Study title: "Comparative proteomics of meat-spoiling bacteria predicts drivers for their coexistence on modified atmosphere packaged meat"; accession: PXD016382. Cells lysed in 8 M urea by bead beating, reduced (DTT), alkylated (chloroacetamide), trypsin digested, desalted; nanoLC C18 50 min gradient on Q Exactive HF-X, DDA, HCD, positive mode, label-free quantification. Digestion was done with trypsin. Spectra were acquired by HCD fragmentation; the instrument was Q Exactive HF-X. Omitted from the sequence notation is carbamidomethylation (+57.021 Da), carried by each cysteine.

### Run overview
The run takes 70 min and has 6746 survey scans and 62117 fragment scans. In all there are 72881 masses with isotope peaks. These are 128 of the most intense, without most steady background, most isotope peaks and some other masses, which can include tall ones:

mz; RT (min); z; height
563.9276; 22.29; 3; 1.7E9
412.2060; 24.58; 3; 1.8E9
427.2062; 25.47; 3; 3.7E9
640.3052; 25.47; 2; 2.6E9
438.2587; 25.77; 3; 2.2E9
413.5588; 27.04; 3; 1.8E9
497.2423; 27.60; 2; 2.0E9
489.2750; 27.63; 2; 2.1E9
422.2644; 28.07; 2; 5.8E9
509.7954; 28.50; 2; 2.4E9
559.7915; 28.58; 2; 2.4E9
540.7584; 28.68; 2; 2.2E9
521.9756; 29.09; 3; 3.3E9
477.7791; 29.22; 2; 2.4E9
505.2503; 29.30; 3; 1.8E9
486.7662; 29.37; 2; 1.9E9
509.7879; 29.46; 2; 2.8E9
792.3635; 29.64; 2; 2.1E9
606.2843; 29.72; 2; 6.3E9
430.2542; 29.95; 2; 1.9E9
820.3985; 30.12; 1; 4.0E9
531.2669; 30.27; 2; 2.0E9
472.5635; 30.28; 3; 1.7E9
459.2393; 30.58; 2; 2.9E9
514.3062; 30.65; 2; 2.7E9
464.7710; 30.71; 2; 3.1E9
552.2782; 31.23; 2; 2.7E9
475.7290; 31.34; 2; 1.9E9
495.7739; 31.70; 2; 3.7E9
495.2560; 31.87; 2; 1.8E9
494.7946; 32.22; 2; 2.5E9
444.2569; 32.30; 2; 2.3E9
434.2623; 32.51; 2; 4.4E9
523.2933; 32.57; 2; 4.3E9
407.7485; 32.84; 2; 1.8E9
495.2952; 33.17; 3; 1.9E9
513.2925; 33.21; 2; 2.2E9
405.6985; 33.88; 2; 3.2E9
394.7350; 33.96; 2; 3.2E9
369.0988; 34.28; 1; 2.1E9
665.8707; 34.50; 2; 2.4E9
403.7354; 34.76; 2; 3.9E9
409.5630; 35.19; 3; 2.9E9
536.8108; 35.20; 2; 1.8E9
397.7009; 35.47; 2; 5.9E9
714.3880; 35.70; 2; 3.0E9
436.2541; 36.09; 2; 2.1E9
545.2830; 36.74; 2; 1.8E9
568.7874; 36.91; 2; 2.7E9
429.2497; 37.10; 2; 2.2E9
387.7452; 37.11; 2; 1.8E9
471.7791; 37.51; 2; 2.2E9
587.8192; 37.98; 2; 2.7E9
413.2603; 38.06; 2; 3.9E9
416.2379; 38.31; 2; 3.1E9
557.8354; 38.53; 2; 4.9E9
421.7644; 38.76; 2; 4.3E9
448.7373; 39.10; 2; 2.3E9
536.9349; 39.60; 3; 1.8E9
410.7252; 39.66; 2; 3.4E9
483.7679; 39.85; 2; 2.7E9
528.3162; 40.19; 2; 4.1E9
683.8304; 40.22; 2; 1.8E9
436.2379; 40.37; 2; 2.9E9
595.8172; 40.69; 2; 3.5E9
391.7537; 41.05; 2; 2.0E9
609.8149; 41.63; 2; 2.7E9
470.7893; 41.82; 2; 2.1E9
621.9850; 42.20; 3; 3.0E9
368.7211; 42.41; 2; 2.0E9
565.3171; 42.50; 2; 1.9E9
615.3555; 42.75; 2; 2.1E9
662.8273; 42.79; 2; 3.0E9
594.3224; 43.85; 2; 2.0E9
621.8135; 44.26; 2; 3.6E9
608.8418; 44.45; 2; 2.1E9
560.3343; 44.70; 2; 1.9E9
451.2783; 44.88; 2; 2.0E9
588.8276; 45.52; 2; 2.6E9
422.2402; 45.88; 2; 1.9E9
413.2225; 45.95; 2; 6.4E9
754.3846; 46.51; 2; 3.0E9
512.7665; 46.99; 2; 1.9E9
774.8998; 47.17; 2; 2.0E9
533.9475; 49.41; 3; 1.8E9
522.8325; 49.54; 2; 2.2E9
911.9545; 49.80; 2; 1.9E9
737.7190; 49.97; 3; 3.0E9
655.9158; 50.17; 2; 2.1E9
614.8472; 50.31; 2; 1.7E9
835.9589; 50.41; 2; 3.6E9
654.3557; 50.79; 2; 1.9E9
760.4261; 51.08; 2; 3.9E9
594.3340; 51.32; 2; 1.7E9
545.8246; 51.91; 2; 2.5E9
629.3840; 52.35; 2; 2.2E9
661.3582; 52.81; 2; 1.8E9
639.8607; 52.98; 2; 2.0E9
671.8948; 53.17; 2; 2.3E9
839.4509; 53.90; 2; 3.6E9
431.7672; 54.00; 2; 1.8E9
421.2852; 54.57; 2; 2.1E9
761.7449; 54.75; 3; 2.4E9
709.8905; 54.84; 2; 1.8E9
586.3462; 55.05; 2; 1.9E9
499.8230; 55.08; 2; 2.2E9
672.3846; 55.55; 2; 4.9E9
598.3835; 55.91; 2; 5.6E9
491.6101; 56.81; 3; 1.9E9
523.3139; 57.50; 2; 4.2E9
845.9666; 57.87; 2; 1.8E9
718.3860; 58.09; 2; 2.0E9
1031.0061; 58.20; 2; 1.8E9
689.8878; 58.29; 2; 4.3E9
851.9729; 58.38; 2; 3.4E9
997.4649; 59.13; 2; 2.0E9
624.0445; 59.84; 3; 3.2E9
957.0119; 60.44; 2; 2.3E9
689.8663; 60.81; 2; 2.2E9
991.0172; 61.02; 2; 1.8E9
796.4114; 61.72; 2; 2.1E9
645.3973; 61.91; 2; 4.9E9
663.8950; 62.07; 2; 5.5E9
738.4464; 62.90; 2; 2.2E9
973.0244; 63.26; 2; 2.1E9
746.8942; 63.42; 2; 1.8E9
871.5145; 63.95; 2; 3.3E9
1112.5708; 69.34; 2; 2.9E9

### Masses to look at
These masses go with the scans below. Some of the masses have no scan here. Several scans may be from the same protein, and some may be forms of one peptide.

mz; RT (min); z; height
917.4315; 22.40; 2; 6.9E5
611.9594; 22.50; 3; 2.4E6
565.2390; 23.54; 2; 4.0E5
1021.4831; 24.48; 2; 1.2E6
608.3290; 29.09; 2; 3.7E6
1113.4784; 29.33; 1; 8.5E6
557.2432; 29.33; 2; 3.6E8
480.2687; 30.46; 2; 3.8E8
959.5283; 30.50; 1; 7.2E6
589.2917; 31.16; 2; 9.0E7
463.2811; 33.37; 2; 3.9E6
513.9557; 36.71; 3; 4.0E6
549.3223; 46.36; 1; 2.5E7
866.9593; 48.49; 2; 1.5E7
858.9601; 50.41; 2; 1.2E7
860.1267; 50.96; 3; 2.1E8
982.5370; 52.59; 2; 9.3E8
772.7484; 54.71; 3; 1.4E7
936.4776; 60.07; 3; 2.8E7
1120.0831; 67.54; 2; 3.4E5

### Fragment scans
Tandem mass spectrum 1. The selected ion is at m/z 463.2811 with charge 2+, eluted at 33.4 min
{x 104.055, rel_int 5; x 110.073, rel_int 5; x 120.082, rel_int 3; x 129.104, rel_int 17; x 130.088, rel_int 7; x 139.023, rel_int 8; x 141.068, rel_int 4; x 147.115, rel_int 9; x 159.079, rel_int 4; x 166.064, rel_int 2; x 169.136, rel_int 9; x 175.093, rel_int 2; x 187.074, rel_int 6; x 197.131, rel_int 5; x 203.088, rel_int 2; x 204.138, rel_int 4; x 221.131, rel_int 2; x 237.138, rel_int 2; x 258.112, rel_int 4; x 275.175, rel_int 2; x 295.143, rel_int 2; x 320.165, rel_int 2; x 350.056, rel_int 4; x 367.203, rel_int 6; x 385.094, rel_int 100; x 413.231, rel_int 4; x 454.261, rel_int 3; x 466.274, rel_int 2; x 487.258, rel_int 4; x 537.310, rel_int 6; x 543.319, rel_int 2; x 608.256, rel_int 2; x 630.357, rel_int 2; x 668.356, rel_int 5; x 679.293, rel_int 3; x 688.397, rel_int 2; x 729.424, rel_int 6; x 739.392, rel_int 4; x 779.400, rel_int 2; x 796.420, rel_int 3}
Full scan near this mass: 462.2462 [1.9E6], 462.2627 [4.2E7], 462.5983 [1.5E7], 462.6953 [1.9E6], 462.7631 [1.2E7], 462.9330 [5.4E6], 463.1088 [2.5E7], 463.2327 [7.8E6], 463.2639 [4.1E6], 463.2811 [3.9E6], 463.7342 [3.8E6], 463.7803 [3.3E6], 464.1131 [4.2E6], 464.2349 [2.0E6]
Fragment matches: 129.104 = y1-H2O; 147.115 = y1; 169.136 = a2; 130.088 = y1-NH3; 729.424 = y7; 197.131 = b2; 543.319 = y5; 630.357 = y6
Peptide call: PVVSPAEVK - medium, 75%
From: Small ribosomal subunit protein bS16 (rpsP, A0A2R8A0L3), if the peptide is right

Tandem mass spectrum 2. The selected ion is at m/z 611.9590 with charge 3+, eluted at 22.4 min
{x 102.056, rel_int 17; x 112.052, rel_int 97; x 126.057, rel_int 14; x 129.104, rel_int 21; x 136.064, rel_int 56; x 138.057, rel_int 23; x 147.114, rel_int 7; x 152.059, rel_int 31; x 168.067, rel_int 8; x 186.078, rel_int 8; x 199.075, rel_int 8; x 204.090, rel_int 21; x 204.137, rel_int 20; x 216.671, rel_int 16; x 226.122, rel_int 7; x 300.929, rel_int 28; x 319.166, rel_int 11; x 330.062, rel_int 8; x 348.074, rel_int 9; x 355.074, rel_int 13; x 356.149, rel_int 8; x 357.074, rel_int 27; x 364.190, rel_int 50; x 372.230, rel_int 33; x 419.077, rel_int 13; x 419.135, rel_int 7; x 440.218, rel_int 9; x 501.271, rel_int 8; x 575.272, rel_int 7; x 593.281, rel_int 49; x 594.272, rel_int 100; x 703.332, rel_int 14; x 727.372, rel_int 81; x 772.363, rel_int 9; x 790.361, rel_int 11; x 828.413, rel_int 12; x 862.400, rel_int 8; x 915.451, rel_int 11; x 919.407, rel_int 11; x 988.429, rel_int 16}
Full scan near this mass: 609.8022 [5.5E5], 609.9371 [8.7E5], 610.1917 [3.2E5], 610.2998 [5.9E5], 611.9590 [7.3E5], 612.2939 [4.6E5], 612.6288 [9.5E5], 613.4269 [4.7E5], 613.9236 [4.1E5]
Fragment matches: 594.272 = b11-NH3^2; 727.372 = y6; 364.190 = y6^2; 372.230 = y3; 129.104 = y1-H2O; 102.056 = imm. E; 988.429 = b9-H2O; 703.332 = b6; 828.413 = y7; 919.407 = b8; 915.451 = y8; 790.361 = b7; 772.363 = b7-H2O; 356.149 = int PEE; 501.271 = y4; 147.114 = y1
Peptide call: KQEETSSESTPEEPQK - high, 99%
From: Transcobalamin-like C-terminal domain-containing protein (CKN69_09145, A0A7Z8CZQ8)

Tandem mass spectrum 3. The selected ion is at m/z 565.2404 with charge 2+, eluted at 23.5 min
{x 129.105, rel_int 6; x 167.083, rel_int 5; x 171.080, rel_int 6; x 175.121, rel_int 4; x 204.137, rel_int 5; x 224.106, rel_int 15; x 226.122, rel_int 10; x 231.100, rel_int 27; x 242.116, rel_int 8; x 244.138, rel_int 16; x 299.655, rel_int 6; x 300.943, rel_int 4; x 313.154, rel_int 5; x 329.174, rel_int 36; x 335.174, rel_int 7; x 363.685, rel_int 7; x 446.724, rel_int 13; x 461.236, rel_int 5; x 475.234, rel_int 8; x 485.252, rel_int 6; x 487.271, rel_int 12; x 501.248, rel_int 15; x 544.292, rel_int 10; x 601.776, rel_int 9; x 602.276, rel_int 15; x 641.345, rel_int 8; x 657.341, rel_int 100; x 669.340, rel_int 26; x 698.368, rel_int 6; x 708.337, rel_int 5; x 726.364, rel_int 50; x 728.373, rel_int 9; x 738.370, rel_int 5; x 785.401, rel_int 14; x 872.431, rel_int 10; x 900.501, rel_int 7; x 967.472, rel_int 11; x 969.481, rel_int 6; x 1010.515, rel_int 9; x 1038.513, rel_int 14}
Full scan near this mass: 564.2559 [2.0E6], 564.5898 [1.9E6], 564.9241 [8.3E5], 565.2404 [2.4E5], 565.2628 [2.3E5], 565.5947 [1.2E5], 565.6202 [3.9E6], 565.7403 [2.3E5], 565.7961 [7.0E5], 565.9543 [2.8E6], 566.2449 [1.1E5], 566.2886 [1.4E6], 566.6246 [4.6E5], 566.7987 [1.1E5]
Fragment matches: 175.121 = y1
Peptide call: NDQYDTAM(+15.99)R - low, 60%
From: Lipoprotein (CKN69_07230, A0A7Z8CYJ7), if the peptide is right

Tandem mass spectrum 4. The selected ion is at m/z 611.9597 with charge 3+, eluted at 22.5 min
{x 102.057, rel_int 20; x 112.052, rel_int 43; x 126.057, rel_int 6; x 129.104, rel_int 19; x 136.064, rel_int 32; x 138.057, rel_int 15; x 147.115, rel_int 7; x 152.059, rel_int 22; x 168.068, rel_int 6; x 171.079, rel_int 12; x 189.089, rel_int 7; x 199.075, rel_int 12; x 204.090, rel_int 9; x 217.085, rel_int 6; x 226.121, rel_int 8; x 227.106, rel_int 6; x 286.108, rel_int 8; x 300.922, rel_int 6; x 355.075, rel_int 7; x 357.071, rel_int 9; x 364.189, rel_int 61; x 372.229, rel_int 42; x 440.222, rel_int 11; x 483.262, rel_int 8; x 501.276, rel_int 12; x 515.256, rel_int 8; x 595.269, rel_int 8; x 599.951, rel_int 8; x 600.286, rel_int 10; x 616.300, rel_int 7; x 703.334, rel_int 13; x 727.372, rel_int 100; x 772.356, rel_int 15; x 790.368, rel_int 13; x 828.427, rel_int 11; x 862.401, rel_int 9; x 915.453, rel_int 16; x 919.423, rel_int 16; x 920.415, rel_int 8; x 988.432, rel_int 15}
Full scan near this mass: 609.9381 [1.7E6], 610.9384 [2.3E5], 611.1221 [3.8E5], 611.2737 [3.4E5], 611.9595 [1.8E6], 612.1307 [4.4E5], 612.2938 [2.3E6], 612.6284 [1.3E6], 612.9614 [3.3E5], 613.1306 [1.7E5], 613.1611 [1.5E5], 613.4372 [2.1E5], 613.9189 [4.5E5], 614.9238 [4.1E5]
Same precursor as scan 2 and at about the same time. The peaks in common include scan 2's b7, y1, y3, y4, y6, y6^2, y7 and y8.
Fragment matches: 727.372 = y6; 364.189 = y6^2; 372.229 = y3; 102.057 = imm. E; 129.104 = y1-H2O; 915.453 = y8; 772.356 = b7-H2O; 988.432 = b9-H2O; 790.368 = b7; 703.334 = b6; 199.075 = int SE-H2O; 171.079 = int TS-H2O; 501.276 = y4; 828.427 = y7; 226.121 = int PQ; 483.262 = y4-H2O; 515.256 = b4; 616.300 = b5; 147.115 = y1; 189.089 = int TS; 227.106 = int PE; 217.085 = int SE
Peptide call: KQEETSSESTPEEPQK - high, 99%
From: Transcobalamin-like C-terminal domain-containing protein (CKN69_09145, A0A7Z8CZQ8)

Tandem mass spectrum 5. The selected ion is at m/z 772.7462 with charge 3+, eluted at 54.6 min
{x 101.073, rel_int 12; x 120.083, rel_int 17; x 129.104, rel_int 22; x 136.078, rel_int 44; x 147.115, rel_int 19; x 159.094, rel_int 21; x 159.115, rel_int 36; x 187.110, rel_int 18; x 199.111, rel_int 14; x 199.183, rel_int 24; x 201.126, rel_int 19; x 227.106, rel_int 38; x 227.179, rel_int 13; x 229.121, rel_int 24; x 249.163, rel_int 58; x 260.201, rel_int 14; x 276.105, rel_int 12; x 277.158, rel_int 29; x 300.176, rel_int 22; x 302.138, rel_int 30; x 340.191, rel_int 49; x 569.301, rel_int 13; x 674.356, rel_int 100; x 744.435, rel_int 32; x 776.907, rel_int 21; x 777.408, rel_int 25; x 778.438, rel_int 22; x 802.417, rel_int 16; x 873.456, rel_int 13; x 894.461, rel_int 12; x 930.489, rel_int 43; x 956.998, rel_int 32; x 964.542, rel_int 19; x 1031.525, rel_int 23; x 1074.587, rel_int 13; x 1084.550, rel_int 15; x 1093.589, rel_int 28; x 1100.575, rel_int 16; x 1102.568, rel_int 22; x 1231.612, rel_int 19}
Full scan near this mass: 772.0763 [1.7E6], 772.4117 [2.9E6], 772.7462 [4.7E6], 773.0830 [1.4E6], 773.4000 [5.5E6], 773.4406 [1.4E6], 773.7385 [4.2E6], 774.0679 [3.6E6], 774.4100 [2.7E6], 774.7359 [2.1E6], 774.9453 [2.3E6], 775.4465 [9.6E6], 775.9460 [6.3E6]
Fragment matches: 674.356 = y6; 229.121 = b2; 1031.525 = y10; 1102.568 = y11; 159.094 = imm. W; 201.126 = a2; 802.417 = y7; 1100.575 = b9; 1084.550 = y11-H2O; 873.456 = y8; 101.073 = imm. Q
Peptide call: VEEEKVLSWLATGAQPSDTVR as its M+1 isotope - fairly high, 90%
From: Small ribosomal subunit protein bS16 (rpsP, A0A2R8A0L3)

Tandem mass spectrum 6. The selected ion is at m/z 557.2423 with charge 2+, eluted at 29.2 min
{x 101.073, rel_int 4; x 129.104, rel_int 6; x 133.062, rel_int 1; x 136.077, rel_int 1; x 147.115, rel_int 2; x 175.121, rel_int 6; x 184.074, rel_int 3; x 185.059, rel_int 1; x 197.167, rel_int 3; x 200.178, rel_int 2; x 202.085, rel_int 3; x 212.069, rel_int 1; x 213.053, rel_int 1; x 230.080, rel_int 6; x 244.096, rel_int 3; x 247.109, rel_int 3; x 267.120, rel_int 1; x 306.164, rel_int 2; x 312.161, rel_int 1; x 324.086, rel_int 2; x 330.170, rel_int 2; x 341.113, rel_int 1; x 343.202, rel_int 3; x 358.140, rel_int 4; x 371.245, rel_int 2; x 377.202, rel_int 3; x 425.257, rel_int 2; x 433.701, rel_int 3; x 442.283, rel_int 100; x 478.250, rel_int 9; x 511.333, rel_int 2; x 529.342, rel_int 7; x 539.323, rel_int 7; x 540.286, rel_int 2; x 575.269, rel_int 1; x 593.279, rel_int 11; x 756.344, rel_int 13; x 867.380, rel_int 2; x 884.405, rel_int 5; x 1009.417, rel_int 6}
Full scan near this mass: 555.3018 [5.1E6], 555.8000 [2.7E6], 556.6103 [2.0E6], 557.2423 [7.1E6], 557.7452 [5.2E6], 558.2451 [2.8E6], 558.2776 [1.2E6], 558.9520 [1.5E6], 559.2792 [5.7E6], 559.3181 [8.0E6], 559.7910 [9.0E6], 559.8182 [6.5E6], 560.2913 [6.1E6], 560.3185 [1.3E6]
Fragment matches: 756.344 = y6; 593.279 = y5; 478.250 = y4; 230.080 = b2; 175.121 = y1; 884.405 = y7; 358.140 = b3; 101.073 = imm. Q; 202.085 = a2; 377.202 = y3; 433.701 = y7-H2O^2; 867.380 = y7-NH3; 306.164 = y2; 341.113 = b3-NH3; 136.077 = imm. Y; 575.269 = y5-H2O; 212.069 = b2-H2O; 213.053 = b2-NH3
Peptide call: NDQYDTAMR - high, 99%
From: Lipoprotein (CKN69_07230, A0A7Z8CYJ7)

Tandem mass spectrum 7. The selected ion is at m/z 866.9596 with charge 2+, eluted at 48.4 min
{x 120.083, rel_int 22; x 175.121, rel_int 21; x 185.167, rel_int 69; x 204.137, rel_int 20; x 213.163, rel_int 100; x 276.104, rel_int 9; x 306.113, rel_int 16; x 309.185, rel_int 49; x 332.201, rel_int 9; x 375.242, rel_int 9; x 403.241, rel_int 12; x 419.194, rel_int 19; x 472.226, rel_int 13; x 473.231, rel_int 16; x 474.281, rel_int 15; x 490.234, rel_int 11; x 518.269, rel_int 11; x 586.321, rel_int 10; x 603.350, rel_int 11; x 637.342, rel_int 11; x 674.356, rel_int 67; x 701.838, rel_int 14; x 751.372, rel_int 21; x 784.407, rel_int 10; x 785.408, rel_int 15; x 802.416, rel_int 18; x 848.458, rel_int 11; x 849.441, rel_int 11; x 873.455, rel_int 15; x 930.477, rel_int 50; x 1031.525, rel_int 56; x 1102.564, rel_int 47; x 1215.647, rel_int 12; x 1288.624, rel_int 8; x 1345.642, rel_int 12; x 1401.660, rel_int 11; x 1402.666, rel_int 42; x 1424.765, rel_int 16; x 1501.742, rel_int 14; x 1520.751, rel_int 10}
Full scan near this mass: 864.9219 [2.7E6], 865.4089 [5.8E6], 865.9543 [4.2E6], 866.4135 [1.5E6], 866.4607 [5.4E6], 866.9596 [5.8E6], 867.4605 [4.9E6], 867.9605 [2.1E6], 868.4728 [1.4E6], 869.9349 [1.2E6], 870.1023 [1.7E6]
Fragment matches: 213.163 = b2; 185.167 = a2; 674.356 = y6; 1031.525 = y10; 930.477 = y9; 1102.564 = y11; 175.121 = y1; 802.416 = y7; 306.113 = int SW(+31.99); 873.455 = y8; 1215.647 = y12; 490.234 = int SW(+31.99)LA; 518.269 = b4; 784.407 = y7-H2O; 1520.751 = y14; 375.242 = y3
Peptide call: VLSW(+31.99)LATGAQPSDTVR - fairly high, 90%
From: Small ribosomal subunit protein bS16 (rpsP, A0A2R8A0L3)

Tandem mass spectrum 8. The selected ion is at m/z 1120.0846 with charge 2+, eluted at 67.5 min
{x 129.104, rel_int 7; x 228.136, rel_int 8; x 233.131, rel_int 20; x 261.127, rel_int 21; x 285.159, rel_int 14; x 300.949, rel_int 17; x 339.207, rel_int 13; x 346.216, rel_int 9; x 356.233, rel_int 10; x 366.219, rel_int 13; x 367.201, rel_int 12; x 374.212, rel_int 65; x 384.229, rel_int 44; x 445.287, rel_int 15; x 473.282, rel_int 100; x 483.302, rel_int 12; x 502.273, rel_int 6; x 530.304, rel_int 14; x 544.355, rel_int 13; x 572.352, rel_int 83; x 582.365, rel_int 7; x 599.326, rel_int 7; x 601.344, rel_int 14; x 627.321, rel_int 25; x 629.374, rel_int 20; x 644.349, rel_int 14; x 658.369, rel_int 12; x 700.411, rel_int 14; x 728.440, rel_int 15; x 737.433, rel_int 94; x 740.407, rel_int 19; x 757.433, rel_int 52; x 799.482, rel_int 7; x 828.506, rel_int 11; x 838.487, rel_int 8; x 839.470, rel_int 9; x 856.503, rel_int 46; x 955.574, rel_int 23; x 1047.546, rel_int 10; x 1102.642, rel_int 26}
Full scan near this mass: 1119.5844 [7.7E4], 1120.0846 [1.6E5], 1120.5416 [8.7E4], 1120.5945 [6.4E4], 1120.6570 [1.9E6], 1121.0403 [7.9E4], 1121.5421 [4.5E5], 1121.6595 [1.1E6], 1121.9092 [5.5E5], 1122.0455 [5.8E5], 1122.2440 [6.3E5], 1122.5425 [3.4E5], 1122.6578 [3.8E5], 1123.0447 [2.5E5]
Fragment matches: no ion series assigned
Peptide call: none found

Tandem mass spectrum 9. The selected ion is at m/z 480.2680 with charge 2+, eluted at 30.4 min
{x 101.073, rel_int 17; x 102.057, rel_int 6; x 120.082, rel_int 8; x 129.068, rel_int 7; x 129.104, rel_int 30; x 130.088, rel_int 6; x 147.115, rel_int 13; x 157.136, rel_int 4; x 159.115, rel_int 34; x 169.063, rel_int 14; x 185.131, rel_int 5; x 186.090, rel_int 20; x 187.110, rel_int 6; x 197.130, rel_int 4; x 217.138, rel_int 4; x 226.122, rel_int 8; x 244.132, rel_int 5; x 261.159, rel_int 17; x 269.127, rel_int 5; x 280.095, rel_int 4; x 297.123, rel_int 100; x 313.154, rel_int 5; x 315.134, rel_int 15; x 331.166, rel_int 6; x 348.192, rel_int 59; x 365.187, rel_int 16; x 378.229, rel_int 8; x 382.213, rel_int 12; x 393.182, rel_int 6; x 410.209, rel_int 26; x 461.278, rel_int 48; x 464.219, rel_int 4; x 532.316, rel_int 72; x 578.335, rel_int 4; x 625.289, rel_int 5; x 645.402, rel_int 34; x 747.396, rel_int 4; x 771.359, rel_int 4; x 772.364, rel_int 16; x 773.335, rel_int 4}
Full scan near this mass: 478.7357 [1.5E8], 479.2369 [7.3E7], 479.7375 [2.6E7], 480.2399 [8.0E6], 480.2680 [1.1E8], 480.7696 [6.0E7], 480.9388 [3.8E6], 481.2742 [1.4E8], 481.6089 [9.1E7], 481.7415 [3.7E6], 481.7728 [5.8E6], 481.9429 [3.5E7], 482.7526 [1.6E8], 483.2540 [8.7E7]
Fragment matches: 297.123 = b3-H2O; 532.316 = y5; 348.192 = y3; 461.278 = y4; 645.402 = y6; 129.104 = y1-H2O; 410.209 = b4-H2O; 186.090 = int GQ; 101.073 = imm. Q; 261.159 = y2; 315.134 = b3; 169.063 = b2-H2O; 147.115 = y1; 378.229 = y7-H2O^2; 102.057 = a1; 331.166 = y3-NH3; 130.088 = y1-NH3; 185.131 = int LA; 244.132 = y2-NH3; 157.136 = int LA-CO
Peptide call: EGQLAISNK - high, 99%
From: Lipoprotein (CKN69_07230, A0A7Z8CYJ7)

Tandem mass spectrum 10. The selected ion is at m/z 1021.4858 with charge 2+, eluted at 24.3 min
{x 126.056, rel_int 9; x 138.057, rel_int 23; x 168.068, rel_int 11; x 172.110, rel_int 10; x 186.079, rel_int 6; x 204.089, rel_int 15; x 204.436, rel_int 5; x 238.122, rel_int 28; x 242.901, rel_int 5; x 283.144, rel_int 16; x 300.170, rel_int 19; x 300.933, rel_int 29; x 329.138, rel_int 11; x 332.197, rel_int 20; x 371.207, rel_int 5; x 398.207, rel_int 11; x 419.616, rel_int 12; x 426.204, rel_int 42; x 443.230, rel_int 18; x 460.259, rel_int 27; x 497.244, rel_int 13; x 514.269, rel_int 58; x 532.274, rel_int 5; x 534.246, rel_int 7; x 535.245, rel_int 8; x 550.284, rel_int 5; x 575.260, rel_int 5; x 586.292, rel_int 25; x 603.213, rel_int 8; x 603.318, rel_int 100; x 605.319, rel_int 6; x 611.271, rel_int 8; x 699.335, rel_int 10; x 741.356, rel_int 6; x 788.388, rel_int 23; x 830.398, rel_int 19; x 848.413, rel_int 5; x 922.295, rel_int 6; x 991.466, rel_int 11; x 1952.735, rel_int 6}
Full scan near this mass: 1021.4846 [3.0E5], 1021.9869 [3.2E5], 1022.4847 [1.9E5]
Fragment matches: no ion series assigned
Peptide call: no peptide assigned

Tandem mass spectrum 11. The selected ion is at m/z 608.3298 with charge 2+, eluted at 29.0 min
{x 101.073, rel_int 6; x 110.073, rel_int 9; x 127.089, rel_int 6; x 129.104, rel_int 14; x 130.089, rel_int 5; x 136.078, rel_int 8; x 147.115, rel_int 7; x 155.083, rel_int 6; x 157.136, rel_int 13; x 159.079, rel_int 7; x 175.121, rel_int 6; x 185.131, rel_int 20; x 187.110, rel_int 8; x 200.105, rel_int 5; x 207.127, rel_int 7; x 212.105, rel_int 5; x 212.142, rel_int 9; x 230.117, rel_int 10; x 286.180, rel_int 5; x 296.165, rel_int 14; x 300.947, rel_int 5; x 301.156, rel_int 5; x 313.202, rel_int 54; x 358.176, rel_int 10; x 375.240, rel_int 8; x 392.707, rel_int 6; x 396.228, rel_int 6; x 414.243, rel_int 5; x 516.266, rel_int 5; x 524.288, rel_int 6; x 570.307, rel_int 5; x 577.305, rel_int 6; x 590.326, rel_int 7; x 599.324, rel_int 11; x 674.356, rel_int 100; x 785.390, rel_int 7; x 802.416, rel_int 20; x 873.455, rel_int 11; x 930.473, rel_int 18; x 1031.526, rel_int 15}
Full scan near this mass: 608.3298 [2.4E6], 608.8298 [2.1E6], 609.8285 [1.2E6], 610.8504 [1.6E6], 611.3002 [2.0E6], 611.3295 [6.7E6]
Relative to scan 7, this peptide measures about 517.26 Da lighter. Shared peaks include that scan's y1, y3, y6, y7, y8, y9 and y10.
Fragment matches: 674.356 = y6; 185.131 = b2; 802.416 = y7; 930.473 = y9; 1031.526 = y10; 157.136 = a2; 599.324 = p-H2O^2; 873.455 = y8; 230.117 = int ATG; 358.176 = int TGAQ; 375.240 = y3; 159.079 = int TG; 785.390 = y7-NH3; 392.707 = y7-H2O^2; 101.073 = imm. Q; 175.121 = y1; 524.288 = b6-H2O; 577.305 = y5; 396.228 = b5-H2O; 212.105 = int ATG-H2O; 301.156 = int ATGA; 200.105 = int AQ; 414.243 = b5; 516.266 = y10^2; 286.180 = b3
Peptide call: LATGAQPSDTVR - high, 99%
From: Small ribosomal subunit protein bS16 (rpsP, A0A2R8A0L3)

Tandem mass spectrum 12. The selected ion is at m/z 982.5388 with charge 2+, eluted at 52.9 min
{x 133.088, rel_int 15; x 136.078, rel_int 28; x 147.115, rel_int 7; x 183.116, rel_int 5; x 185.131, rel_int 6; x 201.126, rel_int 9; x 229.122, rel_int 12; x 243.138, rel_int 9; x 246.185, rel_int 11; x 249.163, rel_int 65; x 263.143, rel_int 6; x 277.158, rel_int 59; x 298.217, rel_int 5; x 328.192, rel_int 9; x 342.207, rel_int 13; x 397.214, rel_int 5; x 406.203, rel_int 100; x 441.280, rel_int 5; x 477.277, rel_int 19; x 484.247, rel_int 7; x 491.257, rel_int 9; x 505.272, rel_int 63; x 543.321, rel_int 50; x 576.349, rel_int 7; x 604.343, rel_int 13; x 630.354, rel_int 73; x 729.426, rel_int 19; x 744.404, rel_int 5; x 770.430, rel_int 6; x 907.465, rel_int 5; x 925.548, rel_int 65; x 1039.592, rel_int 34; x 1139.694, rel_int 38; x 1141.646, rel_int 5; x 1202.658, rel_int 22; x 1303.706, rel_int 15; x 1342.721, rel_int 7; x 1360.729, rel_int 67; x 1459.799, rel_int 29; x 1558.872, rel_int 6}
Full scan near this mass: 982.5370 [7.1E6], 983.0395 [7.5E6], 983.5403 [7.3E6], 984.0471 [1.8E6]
Fragment matches: 406.203 = b3; 630.354 = y6; 1360.729 = y13; 249.163 = a2; 925.548 = y9; 505.272 = b4; 277.158 = b2; 543.321 = y5; 1039.592 = y10; 1459.799 = y14; 136.078 = imm. Y; 1202.658 = y11; 477.277 = a4; 729.426 = y7; 1303.706 = y12; 342.207 = int IEV; 604.343 = b5; 229.122 = int EV; 246.185 = y2; 243.138 = int IE; 328.192 = int EVV; 201.126 = int EV-CO; 147.115 = y1; 576.349 = a5; 1342.721 = y13-H2O; 1558.872 = y15; 907.465 = b8-H2O; 744.404 = b7-H2O; 441.280 = int IEVV; 397.214 = int PAEV
Peptide call: YIEVVGTYNPVVSPAEVK - high, 99%
From: Small ribosomal subunit protein bS16 (rpsP, A0A2R8A0L3)

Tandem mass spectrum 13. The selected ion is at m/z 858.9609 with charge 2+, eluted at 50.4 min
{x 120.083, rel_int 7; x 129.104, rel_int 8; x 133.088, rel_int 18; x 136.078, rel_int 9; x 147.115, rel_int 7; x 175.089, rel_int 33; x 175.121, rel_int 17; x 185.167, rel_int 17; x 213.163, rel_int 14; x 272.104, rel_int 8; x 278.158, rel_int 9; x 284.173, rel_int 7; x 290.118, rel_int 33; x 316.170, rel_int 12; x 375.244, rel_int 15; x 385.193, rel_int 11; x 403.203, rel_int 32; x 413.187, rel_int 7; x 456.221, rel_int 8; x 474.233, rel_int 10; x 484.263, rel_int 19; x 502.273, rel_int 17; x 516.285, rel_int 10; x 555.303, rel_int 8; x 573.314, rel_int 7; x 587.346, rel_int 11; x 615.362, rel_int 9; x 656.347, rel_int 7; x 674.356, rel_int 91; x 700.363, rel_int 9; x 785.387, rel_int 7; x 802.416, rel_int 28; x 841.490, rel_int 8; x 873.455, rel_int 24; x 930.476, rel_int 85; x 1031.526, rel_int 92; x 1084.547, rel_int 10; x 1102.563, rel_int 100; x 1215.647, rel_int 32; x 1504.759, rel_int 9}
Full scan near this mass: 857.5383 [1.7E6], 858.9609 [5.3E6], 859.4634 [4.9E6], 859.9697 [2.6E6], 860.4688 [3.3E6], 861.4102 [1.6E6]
Relative to scan 7, the neutral mass is about 16.00 Da lighter. Shared peaks include scan 7's y3, y6, y7, y8, y9, y10, y11 and y12. Moved by the same mass: that scan's b4 to 502.273, y14 to 1504.759.
Fragment matches: 1102.563 = y11; 1031.526 = y10; 674.356 = y6; 930.476 = y9; 290.118 = int SW(+15.99); 1215.647 = y12; 403.203 = int LSW(+15.99); 802.416 = y7; 873.455 = y8; 484.263 = b4-H2O; 175.121 = y1; 185.167 = a2; 502.273 = b4; 375.244 = y3; 213.163 = b2; 316.170 = int W(+15.99)L; 385.193 = int LSW(+15.99)-H2O; 516.285 = int LSW(+15.99)L; 1084.547 = y11-H2O; 1504.759 = y14; 615.362 = b5; 700.363 = y13-H2O^2; 272.104 = int SW(+15.99)-H2O; 785.387 = y7-NH3; 656.347 = y6-H2O
Peptide call: VLSW(+15.99)LATGAQPSDTVR - medium, 75%
From: Small ribosomal subunit protein bS16 (rpsP, A0A2R8A0L3), if the peptide is right

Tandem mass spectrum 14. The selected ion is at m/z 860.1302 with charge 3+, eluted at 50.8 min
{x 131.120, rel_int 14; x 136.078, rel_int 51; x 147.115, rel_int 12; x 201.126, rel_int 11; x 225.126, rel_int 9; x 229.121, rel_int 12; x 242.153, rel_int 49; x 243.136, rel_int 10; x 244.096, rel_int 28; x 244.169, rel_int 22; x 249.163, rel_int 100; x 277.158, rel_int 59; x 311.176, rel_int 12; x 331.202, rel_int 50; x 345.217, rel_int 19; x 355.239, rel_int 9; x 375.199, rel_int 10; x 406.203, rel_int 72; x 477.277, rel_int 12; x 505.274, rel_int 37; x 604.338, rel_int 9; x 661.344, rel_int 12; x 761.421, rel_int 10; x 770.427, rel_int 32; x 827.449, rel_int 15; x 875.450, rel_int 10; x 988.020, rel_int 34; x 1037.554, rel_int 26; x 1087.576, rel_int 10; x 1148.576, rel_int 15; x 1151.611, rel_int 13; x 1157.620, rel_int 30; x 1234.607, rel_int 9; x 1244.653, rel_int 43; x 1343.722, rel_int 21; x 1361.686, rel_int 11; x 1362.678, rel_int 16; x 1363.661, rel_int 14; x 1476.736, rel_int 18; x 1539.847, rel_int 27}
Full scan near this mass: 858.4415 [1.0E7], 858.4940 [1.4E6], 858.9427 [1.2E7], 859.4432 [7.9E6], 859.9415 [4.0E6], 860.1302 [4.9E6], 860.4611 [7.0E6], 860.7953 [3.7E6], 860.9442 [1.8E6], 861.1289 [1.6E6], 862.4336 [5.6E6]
Compared with scan 12, the neutral mass is about 614.31 Da heavier. The peaks in common include that scan's b2, b3, b4, b5 and y1. Shifted by that mass: scan 12's y5 to 1157.620 (y10 here), y6 to 1244.653 (y11 here), y7 to 1343.722 (y12 here), y9 to 1539.847 (y14 here).
Fragment matches: 249.163 = a2; 406.203 = b3; 277.158 = b2; 136.078 = imm. Y; 1244.653 = y11; 505.274 = b4; 988.020 = y18^2; 770.427 = y14^2; 1157.620 = y10; 1539.847 = y14; 1037.554 = y19^2; 1343.722 = y12; 827.449 = y15^2; 1151.611 = y21^2; 477.277 = a4; 147.115 = y1; 229.121 = int EV; 311.176 = int NPV; 201.126 = int EV-CO; 761.421 = y14-H2O^2; 243.136 = int IE; 225.126 = int IE-H2O; 604.338 = b5
Peptide call: YIEVVGTYNPVVSPAEVKVEEEK - high, 99%
From: Small ribosomal subunit protein bS16 (rpsP, A0A2R8A0L3)

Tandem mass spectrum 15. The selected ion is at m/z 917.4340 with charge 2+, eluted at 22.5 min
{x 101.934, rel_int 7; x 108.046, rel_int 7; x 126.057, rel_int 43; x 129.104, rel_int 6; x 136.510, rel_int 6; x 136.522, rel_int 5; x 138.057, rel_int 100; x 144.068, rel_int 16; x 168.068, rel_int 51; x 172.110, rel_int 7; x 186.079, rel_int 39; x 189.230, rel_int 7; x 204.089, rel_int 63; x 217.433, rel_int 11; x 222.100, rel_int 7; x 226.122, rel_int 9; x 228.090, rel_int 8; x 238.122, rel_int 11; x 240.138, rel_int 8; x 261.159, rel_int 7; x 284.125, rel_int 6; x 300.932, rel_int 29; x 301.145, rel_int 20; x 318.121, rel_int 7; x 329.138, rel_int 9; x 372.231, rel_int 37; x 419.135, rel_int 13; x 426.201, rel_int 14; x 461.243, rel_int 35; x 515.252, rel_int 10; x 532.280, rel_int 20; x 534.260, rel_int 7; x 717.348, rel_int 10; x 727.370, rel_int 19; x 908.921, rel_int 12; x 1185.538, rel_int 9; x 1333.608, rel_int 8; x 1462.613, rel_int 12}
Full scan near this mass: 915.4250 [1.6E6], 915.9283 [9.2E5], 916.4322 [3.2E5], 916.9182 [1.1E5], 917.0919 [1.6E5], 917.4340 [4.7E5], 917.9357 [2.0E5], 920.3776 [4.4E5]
Same neutral mass as scan 4, at another charge and at about the same time. Shared peaks include that scan's b4, y3 and y6.
Fragment matches: 372.231 = y3; 727.370 = y6; 1462.613 = b13; 908.921 = p-NH3^2; 515.252 = b4; 240.138 = b2-NH3; 129.104 = y1-H2O
Peptide call: KQEETSSESTPEEPQK - low, 60%
From: Transcobalamin-like C-terminal domain-containing protein (CKN69_09145, A0A7Z8CZQ8), if the peptide is right

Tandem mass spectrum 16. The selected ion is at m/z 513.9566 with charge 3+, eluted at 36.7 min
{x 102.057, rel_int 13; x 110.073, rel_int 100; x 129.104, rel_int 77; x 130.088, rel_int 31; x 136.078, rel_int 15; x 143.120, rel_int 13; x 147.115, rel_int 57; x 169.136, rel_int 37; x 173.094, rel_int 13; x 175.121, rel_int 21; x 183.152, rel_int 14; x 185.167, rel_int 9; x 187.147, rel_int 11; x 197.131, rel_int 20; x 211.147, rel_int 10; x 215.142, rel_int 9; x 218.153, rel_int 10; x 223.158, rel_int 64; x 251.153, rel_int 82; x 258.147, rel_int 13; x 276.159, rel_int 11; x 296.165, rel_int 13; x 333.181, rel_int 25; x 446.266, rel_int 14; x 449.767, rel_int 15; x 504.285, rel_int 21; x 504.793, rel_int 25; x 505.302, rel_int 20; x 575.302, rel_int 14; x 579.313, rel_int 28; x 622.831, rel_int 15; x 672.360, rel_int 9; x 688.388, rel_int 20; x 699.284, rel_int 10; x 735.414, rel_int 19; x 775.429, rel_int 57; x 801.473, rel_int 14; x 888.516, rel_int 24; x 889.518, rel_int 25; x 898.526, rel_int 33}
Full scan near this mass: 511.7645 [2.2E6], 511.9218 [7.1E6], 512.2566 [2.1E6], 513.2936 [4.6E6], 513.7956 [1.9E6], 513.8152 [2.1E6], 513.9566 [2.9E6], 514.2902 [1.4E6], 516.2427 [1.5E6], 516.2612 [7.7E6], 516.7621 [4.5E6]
Fragment matches: 129.104 = y1-H2O; 147.115 = y1; 169.136 = a2; 130.088 = y1-NH3; 579.313 = y10^2; 889.518 = b9-H2O; 197.131 = b2; 622.831 = y11^2; 258.147 = y2-H2O; 102.057 = imm. E; 276.159 = y2; 672.360 = y12^2
Peptide call: PVVSPAEVKVEEEK - fairly high, 85%
From: Small ribosomal subunit protein bS16 (rpsP, A0A2R8A0L3)

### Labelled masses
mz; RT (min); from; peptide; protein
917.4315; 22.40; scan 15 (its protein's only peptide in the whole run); KQEETSSESTPEEPQK (uncertain); Transcobalamin-like C-terminal domain-containing protein (A0A7Z8CZQ8), if the peptide is right (rests on one peptide)
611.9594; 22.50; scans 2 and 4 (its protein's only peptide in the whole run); KQEETSSESTPEEPQK; Transcobalamin-like C-terminal domain-containing protein (A0A7Z8CZQ8) (rests on one peptide)
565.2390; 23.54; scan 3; NDQYDTAM(+15.99)R (uncertain); Lipoprotein (A0A7Z8CYJ7), if the peptide is right
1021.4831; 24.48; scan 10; unknown; -
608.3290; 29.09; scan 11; LATGAQPSDTVR; rpsP
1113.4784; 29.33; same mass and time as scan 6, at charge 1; NDQYDTAMR; Lipoprotein (A0A7Z8CYJ7)
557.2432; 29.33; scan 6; NDQYDTAMR; Lipoprotein (A0A7Z8CYJ7)
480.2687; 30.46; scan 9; EGQLAISNK; Lipoprotein (A0A7Z8CYJ7)
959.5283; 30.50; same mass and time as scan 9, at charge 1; EGQLAISNK; Lipoprotein (A0A7Z8CYJ7)
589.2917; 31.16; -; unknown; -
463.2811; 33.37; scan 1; PVVSPAEVK (uncertain); rpsP, if the peptide is right
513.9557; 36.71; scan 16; PVVSPAEVKVEEEK; rpsP
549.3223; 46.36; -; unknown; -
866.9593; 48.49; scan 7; VLSW(+31.99)LATGAQPSDTVR; rpsP
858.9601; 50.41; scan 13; VLSW(+15.99)LATGAQPSDTVR (uncertain); rpsP, if the peptide is right
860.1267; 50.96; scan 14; YIEVVGTYNPVVSPAEVKVEEEK; rpsP
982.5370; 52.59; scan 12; YIEVVGTYNPVVSPAEVK; rpsP
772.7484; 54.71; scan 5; VEEEKVLSWLATGAQPSDTVR as its M+1 isotope; rpsP
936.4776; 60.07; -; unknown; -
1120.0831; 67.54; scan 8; unknown; -

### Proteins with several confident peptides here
- Scans 5, 7, 11, 12, 14 and 16: 6 peptides of Small ribosomal subunit protein bS16 (rpsP, A0A2R8A0L3). These scans cover residues 33-71 of its 90 residues. Scans 1 and 13 may belong here too.
- Scans 6 and 9: 2 peptides of Lipoprotein (CKN69_07230, A0A7Z8CYJ7). These scans cover residues 36-53 of its 363 residues. Scan 3 may belong here too.